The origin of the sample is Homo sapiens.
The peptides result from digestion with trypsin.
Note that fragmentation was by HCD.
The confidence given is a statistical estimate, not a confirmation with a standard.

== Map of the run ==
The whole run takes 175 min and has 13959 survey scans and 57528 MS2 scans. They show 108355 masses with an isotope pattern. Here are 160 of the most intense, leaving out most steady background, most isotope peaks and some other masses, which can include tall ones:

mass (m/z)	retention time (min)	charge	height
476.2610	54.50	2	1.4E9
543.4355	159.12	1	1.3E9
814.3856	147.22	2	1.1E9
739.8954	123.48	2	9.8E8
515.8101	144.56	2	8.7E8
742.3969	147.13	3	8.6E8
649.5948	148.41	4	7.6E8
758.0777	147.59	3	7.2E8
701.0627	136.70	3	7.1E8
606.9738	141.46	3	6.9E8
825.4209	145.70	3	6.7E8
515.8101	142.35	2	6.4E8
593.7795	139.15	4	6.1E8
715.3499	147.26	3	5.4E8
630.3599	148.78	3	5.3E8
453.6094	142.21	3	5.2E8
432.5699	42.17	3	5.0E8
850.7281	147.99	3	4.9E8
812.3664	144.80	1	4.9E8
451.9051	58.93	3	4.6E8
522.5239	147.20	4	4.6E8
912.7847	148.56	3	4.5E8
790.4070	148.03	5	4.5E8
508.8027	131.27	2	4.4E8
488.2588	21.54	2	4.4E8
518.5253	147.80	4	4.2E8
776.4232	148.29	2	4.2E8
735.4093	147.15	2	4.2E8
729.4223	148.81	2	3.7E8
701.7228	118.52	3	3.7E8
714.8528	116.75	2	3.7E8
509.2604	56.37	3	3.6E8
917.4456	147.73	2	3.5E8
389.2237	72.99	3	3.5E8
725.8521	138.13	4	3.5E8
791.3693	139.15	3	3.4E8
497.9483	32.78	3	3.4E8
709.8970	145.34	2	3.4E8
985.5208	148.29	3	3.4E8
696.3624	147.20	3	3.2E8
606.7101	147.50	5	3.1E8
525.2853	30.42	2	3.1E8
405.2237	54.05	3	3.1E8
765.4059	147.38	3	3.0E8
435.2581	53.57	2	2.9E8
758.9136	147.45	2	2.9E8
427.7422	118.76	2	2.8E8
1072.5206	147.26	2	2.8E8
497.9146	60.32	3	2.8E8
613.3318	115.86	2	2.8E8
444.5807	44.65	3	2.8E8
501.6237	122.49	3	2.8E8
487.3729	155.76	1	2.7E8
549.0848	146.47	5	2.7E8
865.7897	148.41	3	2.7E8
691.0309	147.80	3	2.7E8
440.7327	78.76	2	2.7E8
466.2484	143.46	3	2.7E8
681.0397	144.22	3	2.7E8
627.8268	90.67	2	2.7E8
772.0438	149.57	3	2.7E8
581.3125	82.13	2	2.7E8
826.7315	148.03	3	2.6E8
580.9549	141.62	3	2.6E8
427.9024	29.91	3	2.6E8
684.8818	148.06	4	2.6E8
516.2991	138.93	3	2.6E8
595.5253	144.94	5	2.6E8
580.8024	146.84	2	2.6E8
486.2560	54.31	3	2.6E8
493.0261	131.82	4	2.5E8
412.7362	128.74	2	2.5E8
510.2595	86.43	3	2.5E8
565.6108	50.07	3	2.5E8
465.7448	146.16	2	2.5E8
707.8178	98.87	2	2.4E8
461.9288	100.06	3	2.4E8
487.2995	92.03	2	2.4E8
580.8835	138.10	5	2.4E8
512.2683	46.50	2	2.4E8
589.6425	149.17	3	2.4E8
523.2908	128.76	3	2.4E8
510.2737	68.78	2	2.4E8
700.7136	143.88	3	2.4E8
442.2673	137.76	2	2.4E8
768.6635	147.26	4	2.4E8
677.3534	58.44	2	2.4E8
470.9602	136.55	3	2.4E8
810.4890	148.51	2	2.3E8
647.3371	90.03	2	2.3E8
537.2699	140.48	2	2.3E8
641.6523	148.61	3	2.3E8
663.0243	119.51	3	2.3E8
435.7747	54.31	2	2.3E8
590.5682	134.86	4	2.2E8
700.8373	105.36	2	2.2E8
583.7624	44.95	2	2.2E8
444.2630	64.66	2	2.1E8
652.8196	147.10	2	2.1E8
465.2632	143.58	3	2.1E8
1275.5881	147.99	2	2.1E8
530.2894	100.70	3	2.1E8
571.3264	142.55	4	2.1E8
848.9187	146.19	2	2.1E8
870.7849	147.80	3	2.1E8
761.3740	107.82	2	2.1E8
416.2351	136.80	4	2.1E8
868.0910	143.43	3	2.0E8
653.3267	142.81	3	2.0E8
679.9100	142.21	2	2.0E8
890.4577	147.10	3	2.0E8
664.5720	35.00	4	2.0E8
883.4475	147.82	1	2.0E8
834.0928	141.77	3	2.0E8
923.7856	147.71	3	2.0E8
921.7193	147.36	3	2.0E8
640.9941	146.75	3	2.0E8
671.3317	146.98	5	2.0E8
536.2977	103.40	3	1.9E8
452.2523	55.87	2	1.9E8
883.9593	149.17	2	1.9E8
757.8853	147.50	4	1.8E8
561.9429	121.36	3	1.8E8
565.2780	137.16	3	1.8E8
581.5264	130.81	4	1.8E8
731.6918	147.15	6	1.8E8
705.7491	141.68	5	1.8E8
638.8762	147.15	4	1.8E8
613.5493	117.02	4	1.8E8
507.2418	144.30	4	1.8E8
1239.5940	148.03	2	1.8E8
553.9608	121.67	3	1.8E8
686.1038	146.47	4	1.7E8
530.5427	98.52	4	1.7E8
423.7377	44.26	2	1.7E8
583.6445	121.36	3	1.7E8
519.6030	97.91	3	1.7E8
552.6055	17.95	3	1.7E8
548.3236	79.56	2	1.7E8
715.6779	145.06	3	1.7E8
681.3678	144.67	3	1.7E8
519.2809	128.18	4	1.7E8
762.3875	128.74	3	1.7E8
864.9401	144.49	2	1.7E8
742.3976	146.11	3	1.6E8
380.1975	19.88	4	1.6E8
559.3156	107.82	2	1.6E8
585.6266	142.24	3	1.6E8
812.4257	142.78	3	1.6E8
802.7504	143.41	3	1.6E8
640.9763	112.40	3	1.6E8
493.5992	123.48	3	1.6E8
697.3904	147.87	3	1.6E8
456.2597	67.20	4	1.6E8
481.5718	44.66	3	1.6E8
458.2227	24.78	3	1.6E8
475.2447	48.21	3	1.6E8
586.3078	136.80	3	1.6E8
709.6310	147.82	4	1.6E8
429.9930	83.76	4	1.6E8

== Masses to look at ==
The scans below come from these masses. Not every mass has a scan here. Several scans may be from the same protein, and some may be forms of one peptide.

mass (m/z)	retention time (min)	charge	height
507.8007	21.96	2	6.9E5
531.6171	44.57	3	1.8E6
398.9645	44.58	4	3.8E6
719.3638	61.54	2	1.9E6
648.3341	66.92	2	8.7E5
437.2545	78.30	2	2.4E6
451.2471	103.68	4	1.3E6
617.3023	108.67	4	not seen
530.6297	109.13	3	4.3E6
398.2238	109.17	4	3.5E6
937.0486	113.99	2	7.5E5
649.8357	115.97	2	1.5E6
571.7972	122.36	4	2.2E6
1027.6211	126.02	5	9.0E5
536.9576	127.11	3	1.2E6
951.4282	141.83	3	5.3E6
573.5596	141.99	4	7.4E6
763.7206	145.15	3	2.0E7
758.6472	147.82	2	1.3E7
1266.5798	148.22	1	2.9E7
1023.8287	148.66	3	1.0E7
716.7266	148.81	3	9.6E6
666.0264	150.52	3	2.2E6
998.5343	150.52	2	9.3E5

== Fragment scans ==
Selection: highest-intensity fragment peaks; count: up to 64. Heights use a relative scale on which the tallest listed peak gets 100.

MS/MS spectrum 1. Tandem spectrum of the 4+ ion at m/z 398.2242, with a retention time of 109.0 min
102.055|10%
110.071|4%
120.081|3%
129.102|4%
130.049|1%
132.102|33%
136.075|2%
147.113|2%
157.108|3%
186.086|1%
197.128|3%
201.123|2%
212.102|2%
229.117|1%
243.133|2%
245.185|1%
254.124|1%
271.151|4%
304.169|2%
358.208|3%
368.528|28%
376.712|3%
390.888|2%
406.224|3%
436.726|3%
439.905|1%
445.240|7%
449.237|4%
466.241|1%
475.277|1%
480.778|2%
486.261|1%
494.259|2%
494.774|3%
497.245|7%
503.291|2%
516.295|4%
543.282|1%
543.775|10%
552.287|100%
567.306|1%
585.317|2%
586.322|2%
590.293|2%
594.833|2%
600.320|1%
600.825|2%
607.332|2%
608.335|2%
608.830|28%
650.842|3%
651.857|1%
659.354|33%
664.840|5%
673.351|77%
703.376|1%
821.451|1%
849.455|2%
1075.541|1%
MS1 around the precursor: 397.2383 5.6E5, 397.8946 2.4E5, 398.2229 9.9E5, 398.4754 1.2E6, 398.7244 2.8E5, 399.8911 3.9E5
ID: RNPEVRHVDLEIL
Confidence: very strong, 99%
Protein: Proton-coupled zinc antiporter SLC30A9, mitochondrial (SLC30A9, Q6PML9)
Peak labels: 102.055 = E immonium | 110.071 = H immonium | 132.102 = y1 | 201.123 = int. EV-28 | 212.102 = int. NP | 229.117 = int. EV | 243.133 = int. LE | 245.185 = y2 | 254.124 = b2-17 | 271.151 = b2 | 368.528 = b9^3 | 376.712 = b6^2 | 406.224 = b10^3 | 436.726 = b7-17^2 | 445.240 = b7^2 | 449.237 = b11^3 | 486.261 = b8-17^2 | 494.774 = b8^2 | 497.245 = b4 | 543.282 = b9-18^2 | 543.775 = b9-17^2 | 552.287 = b9^2 | 600.320 = b10-17^2 | 600.825 = b10-17^2+i | 608.830 = b10^2 | 651.857 = y11-17^2 | 664.840 = b11-17^2 | 673.351 = b11^2

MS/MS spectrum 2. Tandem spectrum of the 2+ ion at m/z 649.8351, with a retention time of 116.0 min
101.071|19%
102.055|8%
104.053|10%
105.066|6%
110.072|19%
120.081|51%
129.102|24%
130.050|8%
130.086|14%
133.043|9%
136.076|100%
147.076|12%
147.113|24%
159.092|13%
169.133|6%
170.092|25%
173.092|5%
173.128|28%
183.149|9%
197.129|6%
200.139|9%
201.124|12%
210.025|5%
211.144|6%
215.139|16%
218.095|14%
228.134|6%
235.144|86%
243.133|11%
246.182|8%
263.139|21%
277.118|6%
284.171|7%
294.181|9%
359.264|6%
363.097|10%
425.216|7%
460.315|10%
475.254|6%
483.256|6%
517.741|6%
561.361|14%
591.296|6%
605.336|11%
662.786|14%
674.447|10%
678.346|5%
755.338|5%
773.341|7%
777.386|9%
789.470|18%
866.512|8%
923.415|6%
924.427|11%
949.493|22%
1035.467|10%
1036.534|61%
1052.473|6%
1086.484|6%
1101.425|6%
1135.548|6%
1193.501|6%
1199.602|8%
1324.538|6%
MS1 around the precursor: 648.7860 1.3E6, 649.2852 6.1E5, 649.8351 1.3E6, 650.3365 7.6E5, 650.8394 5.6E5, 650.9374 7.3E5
ID: VYSC[+57.0215]DLTTLVK
Confidence: very strong, 99%
Protein: N-chimaerin (CHN1, P15882)
Peak labels: 129.102 = y1-18 | 130.086 = y1-17 | 133.043 = C(cam) immonium | 136.076 = Y immonium | 147.113 = y1 | 197.129 = int. LT-18 | 215.139 = int. LT | 235.144 = a2 | 246.182 = y2 | 263.139 = b2 | 359.264 = y3 | 363.097 = int. SC[+57.0215]D | 460.315 = y4 | 475.254 = y8^2 | 561.361 = y5 | 591.296 = y10-18^2 | 674.447 = y6 | 789.470 = y7 | 949.493 = y8 | 1035.467 = b9-18 | 1036.534 = y9 | 1199.602 = y10

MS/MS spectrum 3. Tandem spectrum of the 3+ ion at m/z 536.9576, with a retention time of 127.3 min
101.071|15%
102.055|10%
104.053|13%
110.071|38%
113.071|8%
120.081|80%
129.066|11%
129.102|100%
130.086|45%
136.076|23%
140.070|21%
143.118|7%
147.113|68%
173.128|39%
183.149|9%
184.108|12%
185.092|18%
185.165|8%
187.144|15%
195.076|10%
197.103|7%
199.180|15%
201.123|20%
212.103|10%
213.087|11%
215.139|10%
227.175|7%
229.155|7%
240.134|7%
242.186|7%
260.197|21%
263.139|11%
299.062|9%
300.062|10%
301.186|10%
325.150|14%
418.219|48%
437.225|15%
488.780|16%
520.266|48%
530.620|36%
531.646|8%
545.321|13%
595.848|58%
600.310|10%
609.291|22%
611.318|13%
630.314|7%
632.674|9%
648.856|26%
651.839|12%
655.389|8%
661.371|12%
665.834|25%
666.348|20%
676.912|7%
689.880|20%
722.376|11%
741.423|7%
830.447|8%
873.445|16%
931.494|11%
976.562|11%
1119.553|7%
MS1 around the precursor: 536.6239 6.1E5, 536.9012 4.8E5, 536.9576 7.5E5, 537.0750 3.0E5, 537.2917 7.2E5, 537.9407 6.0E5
ID: QTGMTLNERFGILK isolated at M+1
Confidence: very strong, 99%
Protein: UAP56-interacting factor (FYTTD1, Q96QD9)
Peak labels: 101.071 = a1 | 102.055 = E immonium | 104.053 = M immonium | 120.081 = F immonium | 129.102 = y1-18 | 130.086 = y1-17 | 147.113 = y1 | 187.144 = y3^2 | 199.180 = int. IL-28 | 212.103 = b2-18 | 213.087 = b2-17 | 215.139 = int. TL | 227.175 = int. IL | 242.186 = y2-18 | 260.197 = y2 | 488.780 = y8^2 | 530.620 = precursor-18^3 | 545.321 = y9^2 | 595.848 = y10^2 | 609.291 = b11-18^2 | 661.371 = y11^2 | 665.834 = b12-18^2 | 689.880 = y12^2 | 722.376 = b13-18^2 | 976.562 = y8

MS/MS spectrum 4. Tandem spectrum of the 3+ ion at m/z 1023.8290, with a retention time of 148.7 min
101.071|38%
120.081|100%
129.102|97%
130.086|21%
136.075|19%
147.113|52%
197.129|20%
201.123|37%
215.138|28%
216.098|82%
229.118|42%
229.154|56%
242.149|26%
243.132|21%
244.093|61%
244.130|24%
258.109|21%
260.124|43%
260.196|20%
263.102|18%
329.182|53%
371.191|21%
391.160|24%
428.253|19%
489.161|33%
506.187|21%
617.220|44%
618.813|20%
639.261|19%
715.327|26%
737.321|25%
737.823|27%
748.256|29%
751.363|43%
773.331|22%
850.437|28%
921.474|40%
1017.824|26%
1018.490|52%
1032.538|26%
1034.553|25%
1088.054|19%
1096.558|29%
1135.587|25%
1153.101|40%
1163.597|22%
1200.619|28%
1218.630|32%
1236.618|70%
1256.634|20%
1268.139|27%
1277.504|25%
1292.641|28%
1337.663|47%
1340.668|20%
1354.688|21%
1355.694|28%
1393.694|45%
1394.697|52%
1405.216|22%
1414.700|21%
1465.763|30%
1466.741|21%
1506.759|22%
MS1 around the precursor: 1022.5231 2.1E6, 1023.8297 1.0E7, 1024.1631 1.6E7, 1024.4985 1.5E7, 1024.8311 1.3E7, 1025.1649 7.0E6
ID: QDFDQMLQEIQEVKTPEELETFMLK
Confidence: very strong, 99%
Protein: Proton-coupled zinc antiporter SLC30A9, mitochondrial (SLC30A9, Q6PML9)
Peak labels: 101.071 = a1 | 120.081 = F immonium | 129.102 = y1-18 | 130.086 = y1-17 | 147.113 = y1 | 201.123 = int. EV-28 | 215.138 = int. EI-28 | 216.098 = a2 | 229.118 = int. EV | 242.149 = int. LQ | 243.132 = int. EI | 244.093 = b2 | 258.109 = int. QE | 260.196 = y2 | 263.102 = int. DF | 371.191 = int. LQE | 391.160 = b3 | 489.161 = b4-17 | 506.187 = b4 | 617.220 = b5-17 | 618.813 = y10^2 | 748.256 = b6-17 | 751.363 = y6-17 | 1017.824 = precursor-18^3 | 1032.538 = y17^2 | 1088.054 = y18-17^2 | 1096.558 = y18^2 | 1153.101 = y19^2 | 1218.630 = y20^2 | 1236.618 = y10 | 1337.663 = y11 | 1465.763 = y12

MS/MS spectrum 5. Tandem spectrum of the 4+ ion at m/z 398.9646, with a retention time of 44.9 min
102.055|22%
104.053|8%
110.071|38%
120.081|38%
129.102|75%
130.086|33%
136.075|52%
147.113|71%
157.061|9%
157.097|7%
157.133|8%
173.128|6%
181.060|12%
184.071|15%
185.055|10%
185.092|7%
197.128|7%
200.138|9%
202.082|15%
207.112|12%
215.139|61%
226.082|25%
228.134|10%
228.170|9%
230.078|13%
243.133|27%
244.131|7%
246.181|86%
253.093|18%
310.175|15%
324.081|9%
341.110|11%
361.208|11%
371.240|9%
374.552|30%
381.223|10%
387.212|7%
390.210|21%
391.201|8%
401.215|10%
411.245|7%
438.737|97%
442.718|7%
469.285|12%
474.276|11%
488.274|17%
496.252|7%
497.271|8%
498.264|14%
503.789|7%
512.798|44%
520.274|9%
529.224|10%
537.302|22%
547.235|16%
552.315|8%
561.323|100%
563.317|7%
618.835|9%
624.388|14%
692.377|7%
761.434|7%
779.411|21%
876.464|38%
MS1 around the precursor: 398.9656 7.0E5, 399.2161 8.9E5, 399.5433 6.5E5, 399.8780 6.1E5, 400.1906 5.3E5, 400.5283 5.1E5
ID: LENDPSVRAIHDVK
Confidence: very strong, 99%
Protein: Proton-coupled zinc antiporter SLC30A9, mitochondrial (SLC30A9, Q6PML9)
Peak labels: 102.055 = E immonium | 110.071 = H immonium | 129.102 = y1-18 | 130.086 = y1-17 | 147.113 = y1 | 157.097 = int. PS-28 | 185.092 = int. PS | 202.082 = int. ND-28 | 215.139 = a2 | 228.134 = y6^3 | 228.170 = y2-18 | 230.078 = int. ND | 243.133 = b2 | 246.181 = y2 | 253.093 = int. HD | 361.208 = y3 | 374.552 = y10^3 | 469.285 = y8^2 | 498.264 = y4 | 503.789 = y9-18^2 | 512.798 = y9^2 | 552.315 = y10-18^2 | 561.323 = y10^2 | 618.835 = y11^2

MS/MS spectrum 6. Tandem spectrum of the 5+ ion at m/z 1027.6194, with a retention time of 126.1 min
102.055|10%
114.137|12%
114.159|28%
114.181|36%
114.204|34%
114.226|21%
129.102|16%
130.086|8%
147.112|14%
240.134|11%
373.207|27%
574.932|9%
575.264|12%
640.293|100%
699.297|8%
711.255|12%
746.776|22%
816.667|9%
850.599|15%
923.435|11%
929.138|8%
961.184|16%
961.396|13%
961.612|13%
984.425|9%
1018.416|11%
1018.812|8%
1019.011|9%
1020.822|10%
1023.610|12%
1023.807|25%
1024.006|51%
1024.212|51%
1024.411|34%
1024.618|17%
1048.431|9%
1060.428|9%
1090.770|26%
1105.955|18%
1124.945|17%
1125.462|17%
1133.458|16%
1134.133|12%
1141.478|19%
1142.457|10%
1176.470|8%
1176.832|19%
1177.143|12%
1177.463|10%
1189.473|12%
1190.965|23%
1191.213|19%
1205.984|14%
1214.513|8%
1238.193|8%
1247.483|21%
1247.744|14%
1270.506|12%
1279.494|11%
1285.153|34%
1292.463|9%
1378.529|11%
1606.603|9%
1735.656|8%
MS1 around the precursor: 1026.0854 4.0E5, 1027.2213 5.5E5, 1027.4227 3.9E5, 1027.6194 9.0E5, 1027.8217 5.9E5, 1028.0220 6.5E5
ID: no reliable match

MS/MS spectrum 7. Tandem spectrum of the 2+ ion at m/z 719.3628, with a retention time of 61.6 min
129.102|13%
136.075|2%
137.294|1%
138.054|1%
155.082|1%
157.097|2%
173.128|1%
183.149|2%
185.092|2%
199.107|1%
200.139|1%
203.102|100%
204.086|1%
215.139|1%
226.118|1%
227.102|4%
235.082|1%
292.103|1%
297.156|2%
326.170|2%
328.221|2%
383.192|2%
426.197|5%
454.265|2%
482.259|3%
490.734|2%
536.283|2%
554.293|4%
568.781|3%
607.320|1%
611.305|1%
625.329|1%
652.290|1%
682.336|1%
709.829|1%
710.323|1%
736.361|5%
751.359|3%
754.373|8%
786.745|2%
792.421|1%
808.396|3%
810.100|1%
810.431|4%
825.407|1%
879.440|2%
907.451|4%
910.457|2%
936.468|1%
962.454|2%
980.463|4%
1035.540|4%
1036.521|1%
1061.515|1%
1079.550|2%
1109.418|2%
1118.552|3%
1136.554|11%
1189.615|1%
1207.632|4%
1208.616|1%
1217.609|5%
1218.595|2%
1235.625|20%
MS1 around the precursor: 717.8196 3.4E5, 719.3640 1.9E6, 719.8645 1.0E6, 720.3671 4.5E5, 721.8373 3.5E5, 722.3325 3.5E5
ID: EAKPGAAEPEVGVPS
Confidence: very strong, 99%
Protein: 2',5'-phosphodiesterase 12 (PDE12, Q6L8Q7)
Peak labels: 129.102 = int. VG-28 | 155.082 = int. PG | 157.097 = int. VG | 185.092 = y2-18 | 199.107 = int. EP-28 | 200.139 = int. AK | 203.102 = y2 | 226.118 = int. PGA | 227.102 = int. EP | 297.156 = int. PGAA | 326.170 = int. PEV | 383.192 = int. PEVG | 426.197 = int. PGAAE | 482.259 = int. PEVGV | 490.734 = b10^2 | 536.283 = b6-18 | 554.293 = b6 | 568.781 = b12^2 | 607.320 = b7-18 | 625.329 = b7 | 736.361 = b8-18 | 754.373 = b8 | 962.454 = b10-18 | 980.463 = b10 | 1061.515 = b11-18 | 1118.552 = b12-18 | 1136.554 = b12 | 1207.632 = a13 | 1217.609 = b13-18 | 1218.595 = b13-17 | 1235.625 = b13

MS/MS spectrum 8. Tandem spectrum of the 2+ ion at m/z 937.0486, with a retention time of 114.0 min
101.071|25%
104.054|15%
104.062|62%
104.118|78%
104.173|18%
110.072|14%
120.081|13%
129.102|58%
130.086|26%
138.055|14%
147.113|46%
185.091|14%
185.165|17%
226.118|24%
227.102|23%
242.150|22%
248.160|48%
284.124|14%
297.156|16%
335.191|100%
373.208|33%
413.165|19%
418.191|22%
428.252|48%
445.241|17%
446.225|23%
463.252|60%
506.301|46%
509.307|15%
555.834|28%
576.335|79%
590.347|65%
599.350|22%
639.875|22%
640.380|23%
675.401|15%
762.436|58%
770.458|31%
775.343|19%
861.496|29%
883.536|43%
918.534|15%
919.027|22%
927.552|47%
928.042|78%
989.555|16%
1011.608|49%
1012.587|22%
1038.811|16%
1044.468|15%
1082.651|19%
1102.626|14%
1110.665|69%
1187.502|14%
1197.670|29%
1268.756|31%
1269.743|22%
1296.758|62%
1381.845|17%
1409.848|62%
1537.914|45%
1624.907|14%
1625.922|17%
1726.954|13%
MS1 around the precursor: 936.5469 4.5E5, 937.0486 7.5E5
ID: VLQRSSVLQVSVLQSTK isolated at M+1
Confidence: very strong, 99%
Protein: 2',5'-phosphodiesterase 12 (PDE12, Q6L8Q7)
Peak labels: 101.071 = Q immonium | 129.102 = y1-18 | 130.086 = y1-17 | 147.113 = y1 | 185.165 = a2 | 242.150 = int. LQ | 248.160 = y2 | 335.191 = y3 | 428.252 = int. SVLQ | 445.241 = y4-18 | 446.225 = y4-17 | 463.252 = y4 | 506.301 = b9^2 | 555.834 = b10^2 | 576.335 = y5 | 590.347 = b11-18^2 | 599.350 = b11^2 | 639.875 = b12-18^2 | 640.380 = b12-17^2 | 675.401 = y6 | 762.436 = y7 | 770.458 = b7 | 861.496 = y8 | 883.536 = b8 | 927.552 = precursor-18^2 | 928.042 = precursor-17^2 | 989.555 = y9 | 1011.608 = b9 | 1102.626 = y10 | 1110.665 = b10 | 1296.758 = b12 | 1381.845 = a13 | 1409.848 = b13 | 1537.914 = b14 | 1624.907 = b15 | 1625.922 = b15+i

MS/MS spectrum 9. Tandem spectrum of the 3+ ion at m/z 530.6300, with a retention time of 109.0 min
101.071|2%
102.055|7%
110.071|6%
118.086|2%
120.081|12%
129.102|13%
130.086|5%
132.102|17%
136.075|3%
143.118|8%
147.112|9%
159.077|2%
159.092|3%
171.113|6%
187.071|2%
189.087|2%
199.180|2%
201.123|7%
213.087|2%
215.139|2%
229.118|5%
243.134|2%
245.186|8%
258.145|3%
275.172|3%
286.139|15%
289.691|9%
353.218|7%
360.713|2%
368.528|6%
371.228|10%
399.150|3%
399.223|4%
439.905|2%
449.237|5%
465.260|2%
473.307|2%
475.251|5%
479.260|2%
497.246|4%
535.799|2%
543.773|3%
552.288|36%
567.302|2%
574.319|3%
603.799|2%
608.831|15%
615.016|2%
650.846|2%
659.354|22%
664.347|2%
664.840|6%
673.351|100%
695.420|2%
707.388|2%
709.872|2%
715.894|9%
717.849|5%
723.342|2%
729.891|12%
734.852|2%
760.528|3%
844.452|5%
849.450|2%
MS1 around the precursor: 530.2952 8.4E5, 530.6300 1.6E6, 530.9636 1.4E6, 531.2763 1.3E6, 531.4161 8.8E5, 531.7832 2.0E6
Same neutral mass as scan 1, at another charge and at about the same time. The peaks in common include that scan's b4, b9^2, b10^2, b11^2, y1 and y2.
ID: RNPEVRHVDLEIL
Confidence: strong, 90%
Protein: Proton-coupled zinc antiporter SLC30A9, mitochondrial (SLC30A9, Q6PML9)
Peak labels: 102.055 = E immonium | 110.071 = H immonium | 132.102 = y1 | 201.123 = int. EV-28 | 215.139 = int. LE-28 | 229.118 = int. EV | 243.134 = int. LE | 245.186 = y2 | 497.246 = b4 | 543.773 = b9-17^2 | 552.288 = b9^2 | 608.831 = b10^2 | 664.347 = b11-18^2 | 664.840 = b11-17^2 | 673.351 = b11^2 | 729.891 = b12^2

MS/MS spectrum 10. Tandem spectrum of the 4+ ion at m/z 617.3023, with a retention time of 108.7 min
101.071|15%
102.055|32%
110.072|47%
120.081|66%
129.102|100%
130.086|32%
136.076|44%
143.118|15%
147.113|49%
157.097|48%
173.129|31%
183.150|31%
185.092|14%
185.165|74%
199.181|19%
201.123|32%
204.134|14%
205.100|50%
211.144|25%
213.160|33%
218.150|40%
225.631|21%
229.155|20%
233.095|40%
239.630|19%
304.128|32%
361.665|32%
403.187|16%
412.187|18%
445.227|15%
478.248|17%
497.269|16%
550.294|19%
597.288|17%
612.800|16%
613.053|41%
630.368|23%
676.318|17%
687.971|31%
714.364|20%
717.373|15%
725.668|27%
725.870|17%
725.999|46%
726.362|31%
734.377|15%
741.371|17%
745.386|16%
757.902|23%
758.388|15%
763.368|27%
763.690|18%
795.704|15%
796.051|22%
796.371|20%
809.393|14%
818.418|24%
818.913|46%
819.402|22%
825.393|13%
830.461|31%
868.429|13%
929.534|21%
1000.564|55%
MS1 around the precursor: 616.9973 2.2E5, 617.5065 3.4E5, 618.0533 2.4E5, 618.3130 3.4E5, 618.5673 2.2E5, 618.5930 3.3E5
ID: RSPHEDTESFTVYLRSDVEAK
Confidence: strong, 90%
Protein: Proton-coupled zinc antiporter SLC30A9, mitochondrial (SLC30A9, Q6PML9)
Peak labels: 102.055 = E immonium | 110.072 = H immonium | 120.081 = F immonium | 129.102 = y1-18 | 130.086 = y1-17 | 136.076 = Y immonium | 147.113 = y1 | 201.123 = y2-17 | 218.150 = y2 | 239.630 = b4^2 | 361.665 = b6^2 | 403.187 = b7-18^2 | 412.187 = b7^2 | 478.248 = b4 | 612.800 = precursor-18^4 | 613.053 = precursor-17^4 | 757.902 = y13^2

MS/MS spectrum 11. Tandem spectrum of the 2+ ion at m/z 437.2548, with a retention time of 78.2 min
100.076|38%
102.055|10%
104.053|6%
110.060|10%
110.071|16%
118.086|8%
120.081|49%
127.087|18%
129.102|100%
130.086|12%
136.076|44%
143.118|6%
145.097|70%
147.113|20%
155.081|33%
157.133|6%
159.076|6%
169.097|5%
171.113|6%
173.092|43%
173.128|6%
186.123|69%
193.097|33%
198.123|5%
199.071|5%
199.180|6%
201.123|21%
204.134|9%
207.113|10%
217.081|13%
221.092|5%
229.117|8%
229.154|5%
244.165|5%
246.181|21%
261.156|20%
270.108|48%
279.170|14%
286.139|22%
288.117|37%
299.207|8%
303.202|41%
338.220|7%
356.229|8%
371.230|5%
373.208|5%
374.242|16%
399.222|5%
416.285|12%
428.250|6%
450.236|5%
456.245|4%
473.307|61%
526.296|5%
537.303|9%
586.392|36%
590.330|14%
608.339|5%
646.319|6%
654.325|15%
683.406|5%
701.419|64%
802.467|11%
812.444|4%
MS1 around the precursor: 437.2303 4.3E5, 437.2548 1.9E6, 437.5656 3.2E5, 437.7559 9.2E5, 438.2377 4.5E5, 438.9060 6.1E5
ID: ATDLGLGKV
Confidence: very strong, 99%
Protein: Proton-coupled zinc antiporter SLC30A9, mitochondrial (SLC30A9, Q6PML9)
Peak labels: 100.076 = y1-18 | 118.086 = y1 | 143.118 = int. LG-28 | 145.097 = a2 | 155.081 = b2-18 | 171.113 = int. LG | 173.092 = b2 | 186.123 = int. GK | 199.071 = int. TD-18 | 201.123 = int. DL-28 | 217.081 = int. TD | 229.117 = int. DL | 229.154 = y2-17 | 246.181 = y2 | 270.108 = b3-18 | 286.139 = int. DLG | 288.117 = b3 | 299.207 = int. LGK | 303.202 = y3 | 356.229 = int. GLGK | 399.222 = int. DLGL | 416.285 = y4 | 428.250 = precursor-18^2 | 473.307 = y5 | 586.392 = y6 | 683.406 = y7-18 | 701.419 = y7 | 802.467 = y8

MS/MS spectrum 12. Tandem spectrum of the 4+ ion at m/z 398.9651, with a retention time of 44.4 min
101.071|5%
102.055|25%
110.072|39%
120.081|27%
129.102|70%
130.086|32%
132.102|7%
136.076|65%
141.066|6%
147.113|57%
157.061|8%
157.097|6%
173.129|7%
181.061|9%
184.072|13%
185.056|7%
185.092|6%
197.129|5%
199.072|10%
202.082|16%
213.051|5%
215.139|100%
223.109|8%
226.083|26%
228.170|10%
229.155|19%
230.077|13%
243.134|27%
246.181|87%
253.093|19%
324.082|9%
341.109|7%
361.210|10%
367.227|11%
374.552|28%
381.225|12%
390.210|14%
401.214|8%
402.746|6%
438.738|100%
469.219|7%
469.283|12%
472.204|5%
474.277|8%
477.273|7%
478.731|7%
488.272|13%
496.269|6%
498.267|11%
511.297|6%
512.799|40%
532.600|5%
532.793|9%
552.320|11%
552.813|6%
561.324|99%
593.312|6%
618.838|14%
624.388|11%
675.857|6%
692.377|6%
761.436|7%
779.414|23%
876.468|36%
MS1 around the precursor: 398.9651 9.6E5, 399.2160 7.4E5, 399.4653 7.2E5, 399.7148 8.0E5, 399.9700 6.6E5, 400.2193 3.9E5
The same precursor as scan 5. Recurring here: that scan's y2, y3, y4, y8^2, y9^2, y10^2, y10^3 and y11^2.
ID: LENDPSVRAIHDVK
Confidence: very strong, 99%
Protein: Proton-coupled zinc antiporter SLC30A9, mitochondrial (SLC30A9, Q6PML9)
Peak labels: 102.055 = E immonium | 110.072 = H immonium | 129.102 = y1-18 | 130.086 = y1-17 | 147.113 = y1 | 157.097 = int. PS-28 | 185.092 = int. PS | 202.082 = int. ND-28 | 215.139 = a2 | 228.170 = y2-18 | 229.155 = y2-17 | 230.077 = int. ND | 243.134 = b2 | 246.181 = y2 | 253.093 = int. HD | 361.210 = y3 | 374.552 = y10^3 | 469.283 = y8^2 | 472.204 = b4 | 498.267 = y4 | 511.297 = int. PSVRA | 512.799 = y9^2 | 552.320 = y10-18^2 | 552.813 = y10-17^2 | 561.324 = y10^2 | 618.838 = y11^2 | 675.857 = y12^2

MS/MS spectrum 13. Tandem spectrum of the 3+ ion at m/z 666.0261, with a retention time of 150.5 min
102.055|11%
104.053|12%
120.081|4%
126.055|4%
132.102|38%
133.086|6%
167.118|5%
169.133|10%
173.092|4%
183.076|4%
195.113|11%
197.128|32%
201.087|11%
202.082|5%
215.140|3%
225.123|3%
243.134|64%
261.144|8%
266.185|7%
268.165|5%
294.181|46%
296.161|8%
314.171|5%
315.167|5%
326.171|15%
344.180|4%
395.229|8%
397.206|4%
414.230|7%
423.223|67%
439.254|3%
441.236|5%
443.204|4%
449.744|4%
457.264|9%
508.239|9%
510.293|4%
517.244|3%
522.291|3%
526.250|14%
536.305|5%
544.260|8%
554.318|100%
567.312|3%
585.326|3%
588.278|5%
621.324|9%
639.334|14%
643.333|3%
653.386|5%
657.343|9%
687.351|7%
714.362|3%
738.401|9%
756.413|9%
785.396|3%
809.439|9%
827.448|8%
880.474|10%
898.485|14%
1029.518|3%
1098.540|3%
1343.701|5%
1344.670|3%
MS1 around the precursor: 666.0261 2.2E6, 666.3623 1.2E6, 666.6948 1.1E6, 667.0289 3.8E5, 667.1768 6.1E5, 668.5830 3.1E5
ID: EAIETIVAAMSNLVPPVEL
Confidence: very strong, 99%
Protein: Guanine nucleotide-binding protein G(s) subunit alpha isoforms short (GNAS, P63092)
Peak labels: 102.055 = a1 | 104.053 = M immonium | 132.102 = y1 | 167.118 = int. PP-28 | 169.133 = int. VP-28 | 173.092 = a2 | 183.076 = b2-18 | 195.113 = int. PP | 197.128 = int. VP | 201.087 = b2 | 202.082 = int. SN | 215.140 = int. TI | 243.134 = y2-18 | 261.144 = y2 | 294.181 = int. VPP | 296.161 = b3-18 | 314.171 = b3 | 315.167 = int. SNL | 326.171 = int. PVE | 344.180 = int. IET | 423.223 = int. PPVE | 439.254 = y4-18 | 457.264 = y4 | 526.250 = b5-18 | 536.305 = y5-18 | 544.260 = b5 | 554.318 = y5 | 639.334 = b6-18 | 653.386 = y6 | 657.343 = b6 | 738.401 = b7-18 | 756.413 = b7 | 809.439 = b8-18 | 827.448 = b8 | 880.474 = b9-18 | 898.485 = b9 | 1029.518 = b10 | 1098.540 = b11-18

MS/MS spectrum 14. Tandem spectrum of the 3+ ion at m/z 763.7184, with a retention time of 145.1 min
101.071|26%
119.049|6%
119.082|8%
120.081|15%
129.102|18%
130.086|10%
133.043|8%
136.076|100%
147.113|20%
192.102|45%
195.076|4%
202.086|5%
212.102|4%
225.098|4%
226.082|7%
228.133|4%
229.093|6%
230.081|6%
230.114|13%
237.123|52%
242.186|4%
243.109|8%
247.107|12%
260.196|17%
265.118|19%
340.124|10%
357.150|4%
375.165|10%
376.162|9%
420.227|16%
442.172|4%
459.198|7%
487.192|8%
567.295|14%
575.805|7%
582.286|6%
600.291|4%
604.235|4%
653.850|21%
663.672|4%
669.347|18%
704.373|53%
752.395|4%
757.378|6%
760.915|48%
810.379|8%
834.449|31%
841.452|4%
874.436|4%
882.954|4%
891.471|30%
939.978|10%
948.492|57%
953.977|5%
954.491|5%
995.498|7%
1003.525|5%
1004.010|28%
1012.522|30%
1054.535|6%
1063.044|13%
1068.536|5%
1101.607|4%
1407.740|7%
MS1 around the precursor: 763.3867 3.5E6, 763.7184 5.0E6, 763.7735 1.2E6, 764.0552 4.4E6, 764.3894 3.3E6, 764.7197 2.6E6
ID: YTQNNFITGVRAINEFC[+57.0215]LK isolated at M+1
Confidence: very strong, 99%
Protein: Proton-coupled zinc antiporter SLC30A9, mitochondrial (SLC30A9, Q6PML9)
Peak labels: 101.071 = Q immonium | 120.081 = F immonium | 129.102 = y1-18 | 130.086 = y1-17 | 133.043 = C(cam) immonium | 136.076 = Y immonium | 147.113 = y1 | 212.102 = int. TQ-18 | 228.133 = int. IN | 229.093 = int. NN | 230.114 = int. TQ | 237.123 = a2 | 242.186 = y2-18 | 243.109 = int. QN | 247.107 = b2-18 | 260.196 = y2 | 265.118 = b2 | 357.150 = int. QNN | 375.165 = b3-18 | 376.162 = int. NNF | 420.227 = y3 | 567.295 = y4 | 575.805 = y9^2 | 604.235 = b5-17 | 653.850 = y11^2 | 704.373 = y12^2 | 752.395 = y13-17^2 | 757.378 = precursor-18^3 | 760.915 = y13^2 | 810.379 = y6 | 834.449 = y14^2 | 882.954 = y15-17^2 | 891.471 = y15^2 | 939.978 = y16-17^2 | 948.492 = y16^2 | 1003.525 = y17-18^2 | 1004.010 = y17-17^2 | 1012.522 = y17^2 | 1054.535 = y18-17^2 | 1063.044 = y18^2 | 1407.740 = y12

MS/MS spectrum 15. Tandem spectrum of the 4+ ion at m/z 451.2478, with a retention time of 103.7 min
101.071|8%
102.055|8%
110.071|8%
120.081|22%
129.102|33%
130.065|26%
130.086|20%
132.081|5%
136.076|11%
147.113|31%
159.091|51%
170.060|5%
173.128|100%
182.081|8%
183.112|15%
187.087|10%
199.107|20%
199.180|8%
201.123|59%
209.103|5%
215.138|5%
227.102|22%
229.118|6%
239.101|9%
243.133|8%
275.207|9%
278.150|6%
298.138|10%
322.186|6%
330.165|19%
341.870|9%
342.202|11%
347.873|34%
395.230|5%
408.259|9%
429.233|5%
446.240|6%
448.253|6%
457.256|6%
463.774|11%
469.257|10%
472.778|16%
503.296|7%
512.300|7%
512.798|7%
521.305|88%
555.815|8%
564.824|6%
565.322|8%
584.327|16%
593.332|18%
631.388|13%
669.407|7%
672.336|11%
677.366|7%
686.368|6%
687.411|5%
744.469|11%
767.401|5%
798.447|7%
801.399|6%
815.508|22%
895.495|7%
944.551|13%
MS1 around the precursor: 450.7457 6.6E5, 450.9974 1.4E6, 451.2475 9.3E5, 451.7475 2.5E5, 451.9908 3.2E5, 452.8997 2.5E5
ID: SLEVWGSPEALAREKK isolated at M+2
Confidence: very strong, 99%
Protein: Proton-coupled zinc antiporter SLC30A9, mitochondrial (SLC30A9, Q6PML9)
Peak labels: 102.055 = E immonium | 129.102 = y1-18 | 130.086 = y1-17 | 147.113 = y1 | 159.091 = W immonium | 173.128 = a2 | 183.112 = b2-18 | 199.107 = int. PE-28 | 201.123 = b2 | 215.138 = int. LE-28 | 227.102 = int. PE | 229.118 = int. EV | 243.133 = int. LE | 275.207 = y2 | 298.138 = int. PEA | 330.165 = b3 | 342.202 = int. LEV | 347.873 = y9^3 | 408.259 = y7^2 | 429.233 = b4 | 446.240 = precursor-18^4 | 463.774 = y8-18^2 | 472.778 = y8^2 | 512.300 = y9-18^2 | 512.798 = y9-18^2+i | 521.305 = y9^2 | 555.815 = y10-18^2 | 564.824 = y10^2 | 565.322 = y10^2+i | 584.327 = y11-18^2 | 593.332 = y11^2 | 631.388 = y5 | 672.336 = b6 | 677.366 = y12-18^2 | 686.368 = y12^2 | 744.469 = y6 | 815.508 = y7 | 944.551 = y8

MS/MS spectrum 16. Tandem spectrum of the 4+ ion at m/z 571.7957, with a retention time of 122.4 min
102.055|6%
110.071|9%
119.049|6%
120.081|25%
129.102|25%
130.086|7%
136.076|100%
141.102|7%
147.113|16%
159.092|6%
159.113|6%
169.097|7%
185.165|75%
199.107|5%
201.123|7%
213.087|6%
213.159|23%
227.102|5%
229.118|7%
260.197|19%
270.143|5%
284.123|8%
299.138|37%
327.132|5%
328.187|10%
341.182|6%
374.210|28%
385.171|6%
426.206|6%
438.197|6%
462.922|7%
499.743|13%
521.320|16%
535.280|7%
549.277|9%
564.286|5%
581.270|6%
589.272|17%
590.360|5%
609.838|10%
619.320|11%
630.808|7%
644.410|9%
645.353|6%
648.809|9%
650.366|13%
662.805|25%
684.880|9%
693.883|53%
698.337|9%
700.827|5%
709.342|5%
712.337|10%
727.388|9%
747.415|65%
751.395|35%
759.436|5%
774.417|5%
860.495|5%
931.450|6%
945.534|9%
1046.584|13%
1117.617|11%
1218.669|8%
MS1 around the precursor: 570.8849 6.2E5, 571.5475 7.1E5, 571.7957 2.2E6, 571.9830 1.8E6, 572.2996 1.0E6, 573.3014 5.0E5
ID: YYNSDVHRAAFVLPEFARK isolated at M+1
Confidence: strong, 90%
Protein: Spermidine synthase (SRM, P19623)
Peak labels: 102.055 = E immonium | 110.071 = H immonium | 120.081 = F immonium | 129.102 = y1-18 | 130.086 = y1-17 | 136.076 = Y immonium | 147.113 = y1 | 185.165 = int. VL-28 | 199.107 = int. PE-28 | 213.159 = int. VL | 227.102 = int. PE | 299.138 = a2 | 327.132 = b2 | 374.210 = y6^2 | 521.320 = y4 | 589.272 = b10^2 | 650.366 = y5 | 662.805 = b11^2 | 712.337 = b12^2 | 747.415 = y6 | 860.495 = y7

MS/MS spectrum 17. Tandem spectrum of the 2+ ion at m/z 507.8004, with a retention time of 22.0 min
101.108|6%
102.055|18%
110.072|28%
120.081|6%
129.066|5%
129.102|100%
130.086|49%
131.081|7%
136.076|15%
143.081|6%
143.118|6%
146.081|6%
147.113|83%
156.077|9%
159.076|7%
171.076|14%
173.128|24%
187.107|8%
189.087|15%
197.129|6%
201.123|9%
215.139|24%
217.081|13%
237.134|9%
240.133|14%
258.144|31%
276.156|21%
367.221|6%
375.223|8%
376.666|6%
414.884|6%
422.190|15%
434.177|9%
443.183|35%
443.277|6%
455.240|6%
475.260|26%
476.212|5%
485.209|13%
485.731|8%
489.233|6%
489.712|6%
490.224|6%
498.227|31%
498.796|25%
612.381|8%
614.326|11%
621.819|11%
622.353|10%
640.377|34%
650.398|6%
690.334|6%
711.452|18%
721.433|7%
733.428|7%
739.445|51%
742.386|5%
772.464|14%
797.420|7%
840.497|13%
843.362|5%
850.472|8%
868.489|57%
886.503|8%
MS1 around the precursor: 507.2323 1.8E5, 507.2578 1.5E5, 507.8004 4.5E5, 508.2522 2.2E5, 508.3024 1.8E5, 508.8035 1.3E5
ID: EIARAVVEK
Confidence: very strong, 99%
Protein: Protein CutA (CUTA, O60888)
Peak labels: 101.108 = K immonium | 102.055 = a1 | 129.102 = y1-18 | 130.086 = y1-17 | 147.113 = y1 | 215.139 = a2 | 258.144 = y2-18 | 276.156 = y2 | 375.223 = y3 | 443.277 = y8^2 | 498.796 = precursor-18^2 | 612.381 = a6 | 640.377 = b6 | 711.452 = a7 | 721.433 = b7-18 | 739.445 = b7 | 772.464 = y7 | 840.497 = a8 | 850.472 = b8-18 | 868.489 = b8

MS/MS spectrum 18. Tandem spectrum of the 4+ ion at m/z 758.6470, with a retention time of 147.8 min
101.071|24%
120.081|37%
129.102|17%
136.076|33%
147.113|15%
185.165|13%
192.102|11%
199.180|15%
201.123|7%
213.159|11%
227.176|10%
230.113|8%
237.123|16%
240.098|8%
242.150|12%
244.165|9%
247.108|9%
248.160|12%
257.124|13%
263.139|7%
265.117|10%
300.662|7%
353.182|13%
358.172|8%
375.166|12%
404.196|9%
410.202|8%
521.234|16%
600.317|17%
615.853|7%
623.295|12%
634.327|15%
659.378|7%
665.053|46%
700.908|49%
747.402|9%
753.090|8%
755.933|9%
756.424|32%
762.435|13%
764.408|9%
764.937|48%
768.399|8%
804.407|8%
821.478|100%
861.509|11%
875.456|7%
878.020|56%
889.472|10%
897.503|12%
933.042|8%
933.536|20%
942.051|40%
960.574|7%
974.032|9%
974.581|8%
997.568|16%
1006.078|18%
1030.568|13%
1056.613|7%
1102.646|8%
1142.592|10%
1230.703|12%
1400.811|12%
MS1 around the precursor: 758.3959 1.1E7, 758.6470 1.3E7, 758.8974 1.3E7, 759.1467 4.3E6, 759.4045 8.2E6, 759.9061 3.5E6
ID: VERNPPAFTELQLPRYIMAGFPVC[+57.0215]PK isolated at M+1
Confidence: strong, 90%
Protein: 2',5'-phosphodiesterase 12 (PDE12, Q6L8Q7)
Peak labels: 101.071 = Q immonium | 120.081 = F immonium | 129.102 = y1-18 | 136.076 = Y immonium | 147.113 = y1 | 201.123 = a2 | 244.165 = y2 | 300.662 = y5^2 | 404.196 = y3 | 600.317 = y5 | 764.408 = b7 | 768.399 = y13^2 | 804.407 = y7 | 1142.592 = b20^2

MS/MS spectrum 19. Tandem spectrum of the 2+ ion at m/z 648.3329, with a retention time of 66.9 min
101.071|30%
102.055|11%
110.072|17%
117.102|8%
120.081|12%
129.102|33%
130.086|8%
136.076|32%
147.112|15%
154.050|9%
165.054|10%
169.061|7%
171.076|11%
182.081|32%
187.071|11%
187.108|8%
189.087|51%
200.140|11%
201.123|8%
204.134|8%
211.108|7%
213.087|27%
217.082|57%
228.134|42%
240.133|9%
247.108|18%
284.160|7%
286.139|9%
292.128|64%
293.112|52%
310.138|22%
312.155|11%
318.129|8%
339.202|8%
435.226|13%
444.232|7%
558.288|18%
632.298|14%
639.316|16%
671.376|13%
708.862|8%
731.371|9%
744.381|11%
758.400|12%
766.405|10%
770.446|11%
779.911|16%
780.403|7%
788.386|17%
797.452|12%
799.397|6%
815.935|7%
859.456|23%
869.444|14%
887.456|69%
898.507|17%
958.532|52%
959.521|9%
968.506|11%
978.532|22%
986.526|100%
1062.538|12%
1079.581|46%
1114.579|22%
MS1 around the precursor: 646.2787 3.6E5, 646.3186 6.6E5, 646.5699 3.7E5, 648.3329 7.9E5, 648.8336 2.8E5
ID: SETGTRVGVVQY
Confidence: very strong, 99%
Protein: Collagen alpha-2(VI) chain (COL6A2, P12110)
Peak labels: 101.071 = Q immonium | 102.055 = E immonium | 136.076 = Y immonium | 182.081 = y1 | 189.087 = a2 | 200.140 = int. VQ-28 | 217.082 = b2 | 228.134 = int. VQ | 292.128 = y2-18 | 293.112 = y2-17 | 310.138 = y2 | 318.129 = b3 | 435.226 = b9-18^2 | 444.232 = b9^2 | 632.298 = b6 | 731.371 = b7 | 788.386 = b8 | 859.456 = a9 | 869.444 = b9-18 | 887.456 = b9 | 958.532 = a10 | 968.506 = b10-18 | 978.532 = y9 | 986.526 = b10 | 1079.581 = y10 | 1114.579 = b11

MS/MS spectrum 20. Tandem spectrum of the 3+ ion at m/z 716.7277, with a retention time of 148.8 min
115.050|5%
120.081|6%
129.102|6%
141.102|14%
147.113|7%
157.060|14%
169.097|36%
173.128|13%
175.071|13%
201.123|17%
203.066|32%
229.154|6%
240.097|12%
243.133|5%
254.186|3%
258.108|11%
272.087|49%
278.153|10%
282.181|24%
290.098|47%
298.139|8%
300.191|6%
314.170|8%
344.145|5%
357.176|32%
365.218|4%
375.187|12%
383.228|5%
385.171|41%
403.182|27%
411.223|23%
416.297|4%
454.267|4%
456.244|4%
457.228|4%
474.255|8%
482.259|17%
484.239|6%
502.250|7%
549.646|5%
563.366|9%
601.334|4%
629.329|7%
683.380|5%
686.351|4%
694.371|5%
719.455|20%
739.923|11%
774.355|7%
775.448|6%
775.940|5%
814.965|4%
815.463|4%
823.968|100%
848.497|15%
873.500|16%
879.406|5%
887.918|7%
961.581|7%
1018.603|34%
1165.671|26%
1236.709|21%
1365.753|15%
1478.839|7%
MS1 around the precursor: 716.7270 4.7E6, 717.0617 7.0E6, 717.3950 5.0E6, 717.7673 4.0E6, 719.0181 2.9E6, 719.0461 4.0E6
ID: SDSLVPALEAFGLEGVFRIK
Confidence: very strong, 99%
Protein: 2',5'-phosphodiesterase 12 (PDE12, Q6L8Q7)
Peak labels: 120.081 = F immonium | 129.102 = y1-18 | 141.102 = int. PA-28 | 147.113 = y1 | 169.097 = int. PA | 173.128 = int. SL-28 | 175.071 = a2 | 201.123 = int. SL | 203.066 = b2 | 243.133 = int. LE | 272.087 = b3-18 | 282.181 = int. PAL | 290.098 = b3 | 300.191 = int. SLV | 314.170 = int. ALE | 357.176 = int. GLEG | 375.187 = a4 | 385.171 = b4-18 | 403.182 = b4 | 411.223 = int. PALE | 416.297 = y3 | 474.255 = a5 | 482.259 = int. PALEA | 484.239 = b5-18 | 502.250 = b5 | 563.366 = y4 | 629.329 = int. PALEAF | 683.380 = y12^2 | 719.455 = y6 | 739.923 = y13^2 | 814.965 = y15-18^2 | 815.463 = y15-18^2+i | 823.968 = y15^2 | 848.497 = y7 | 873.500 = y16^2 | 961.581 = y8 | 1018.603 = y9 | 1165.671 = y10 | 1236.709 = y11 | 1365.753 = y12 | 1478.839 = y13

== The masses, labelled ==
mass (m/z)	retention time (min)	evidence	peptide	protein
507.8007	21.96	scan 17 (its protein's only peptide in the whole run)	EIARAVVEK	CUTA (rests on one peptide)
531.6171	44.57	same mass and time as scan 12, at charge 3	LENDPSVRAIHDVK	SLC30A9
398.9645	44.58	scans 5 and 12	LENDPSVRAIHDVK	SLC30A9
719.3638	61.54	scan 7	EAKPGAAEPEVGVPS	PDE12
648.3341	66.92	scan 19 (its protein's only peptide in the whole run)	SETGTRVGVVQY	COL6A2 (rests on one peptide)
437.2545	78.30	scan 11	ATDLGLGKV	SLC30A9
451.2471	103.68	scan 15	SLEVWGSPEALAREKK isolated at M+2	SLC30A9
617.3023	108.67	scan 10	RSPHEDTESFTVYLRSDVEAK	SLC30A9
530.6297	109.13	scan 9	RNPEVRHVDLEIL	SLC30A9
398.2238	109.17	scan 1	RNPEVRHVDLEIL	SLC30A9
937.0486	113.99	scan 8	VLQRSSVLQVSVLQSTK isolated at M+1	PDE12
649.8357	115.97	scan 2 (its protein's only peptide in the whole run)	VYSC[+57.0215]DLTTLVK	CHN1 (rests on one peptide)
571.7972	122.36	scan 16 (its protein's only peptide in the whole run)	YYNSDVHRAAFVLPEFARK isolated at M+1	SRM (rests on one peptide)
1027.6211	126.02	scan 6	not assigned	-
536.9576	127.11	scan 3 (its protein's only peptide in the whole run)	QTGMTLNERFGILK isolated at M+1	FYTTD1 (rests on one peptide)
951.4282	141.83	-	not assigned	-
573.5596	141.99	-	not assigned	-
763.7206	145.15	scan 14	YTQNNFITGVRAINEFC[+57.0215]LK isolated at M+1	SLC30A9
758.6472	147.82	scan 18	VERNPPAFTELQLPRYIMAGFPVC[+57.0215]PK isolated at M+1	PDE12
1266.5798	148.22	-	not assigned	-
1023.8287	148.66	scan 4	QDFDQMLQEIQEVKTPEELETFMLK	SLC30A9
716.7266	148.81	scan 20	SDSLVPALEAFGLEGVFRIK	PDE12
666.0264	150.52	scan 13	EAIETIVAAMSNLVPPVEL	GNAS
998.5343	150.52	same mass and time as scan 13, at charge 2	EAIETIVAAMSNLVPPVEL	GNAS

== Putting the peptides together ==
- Scans 1, 4, 5, 9, 10, 11, 12, 14 and 15: 7 peptides of Proton-coupled zinc antiporter SLC30A9, mitochondrial (SLC30A9, Q6PML9). These scans cover residues 125-143, 156-192, 466-488, 509-533 and 556-568 of its 568 residues.
- Scans 7, 8, 18 and 20: 4 peptides of 2',5'-phosphodiesterase 12 (PDE12, Q6L8Q7). These scans cover residues 157-182, 200-214, 358-377 and 428-444 of its 609 residues.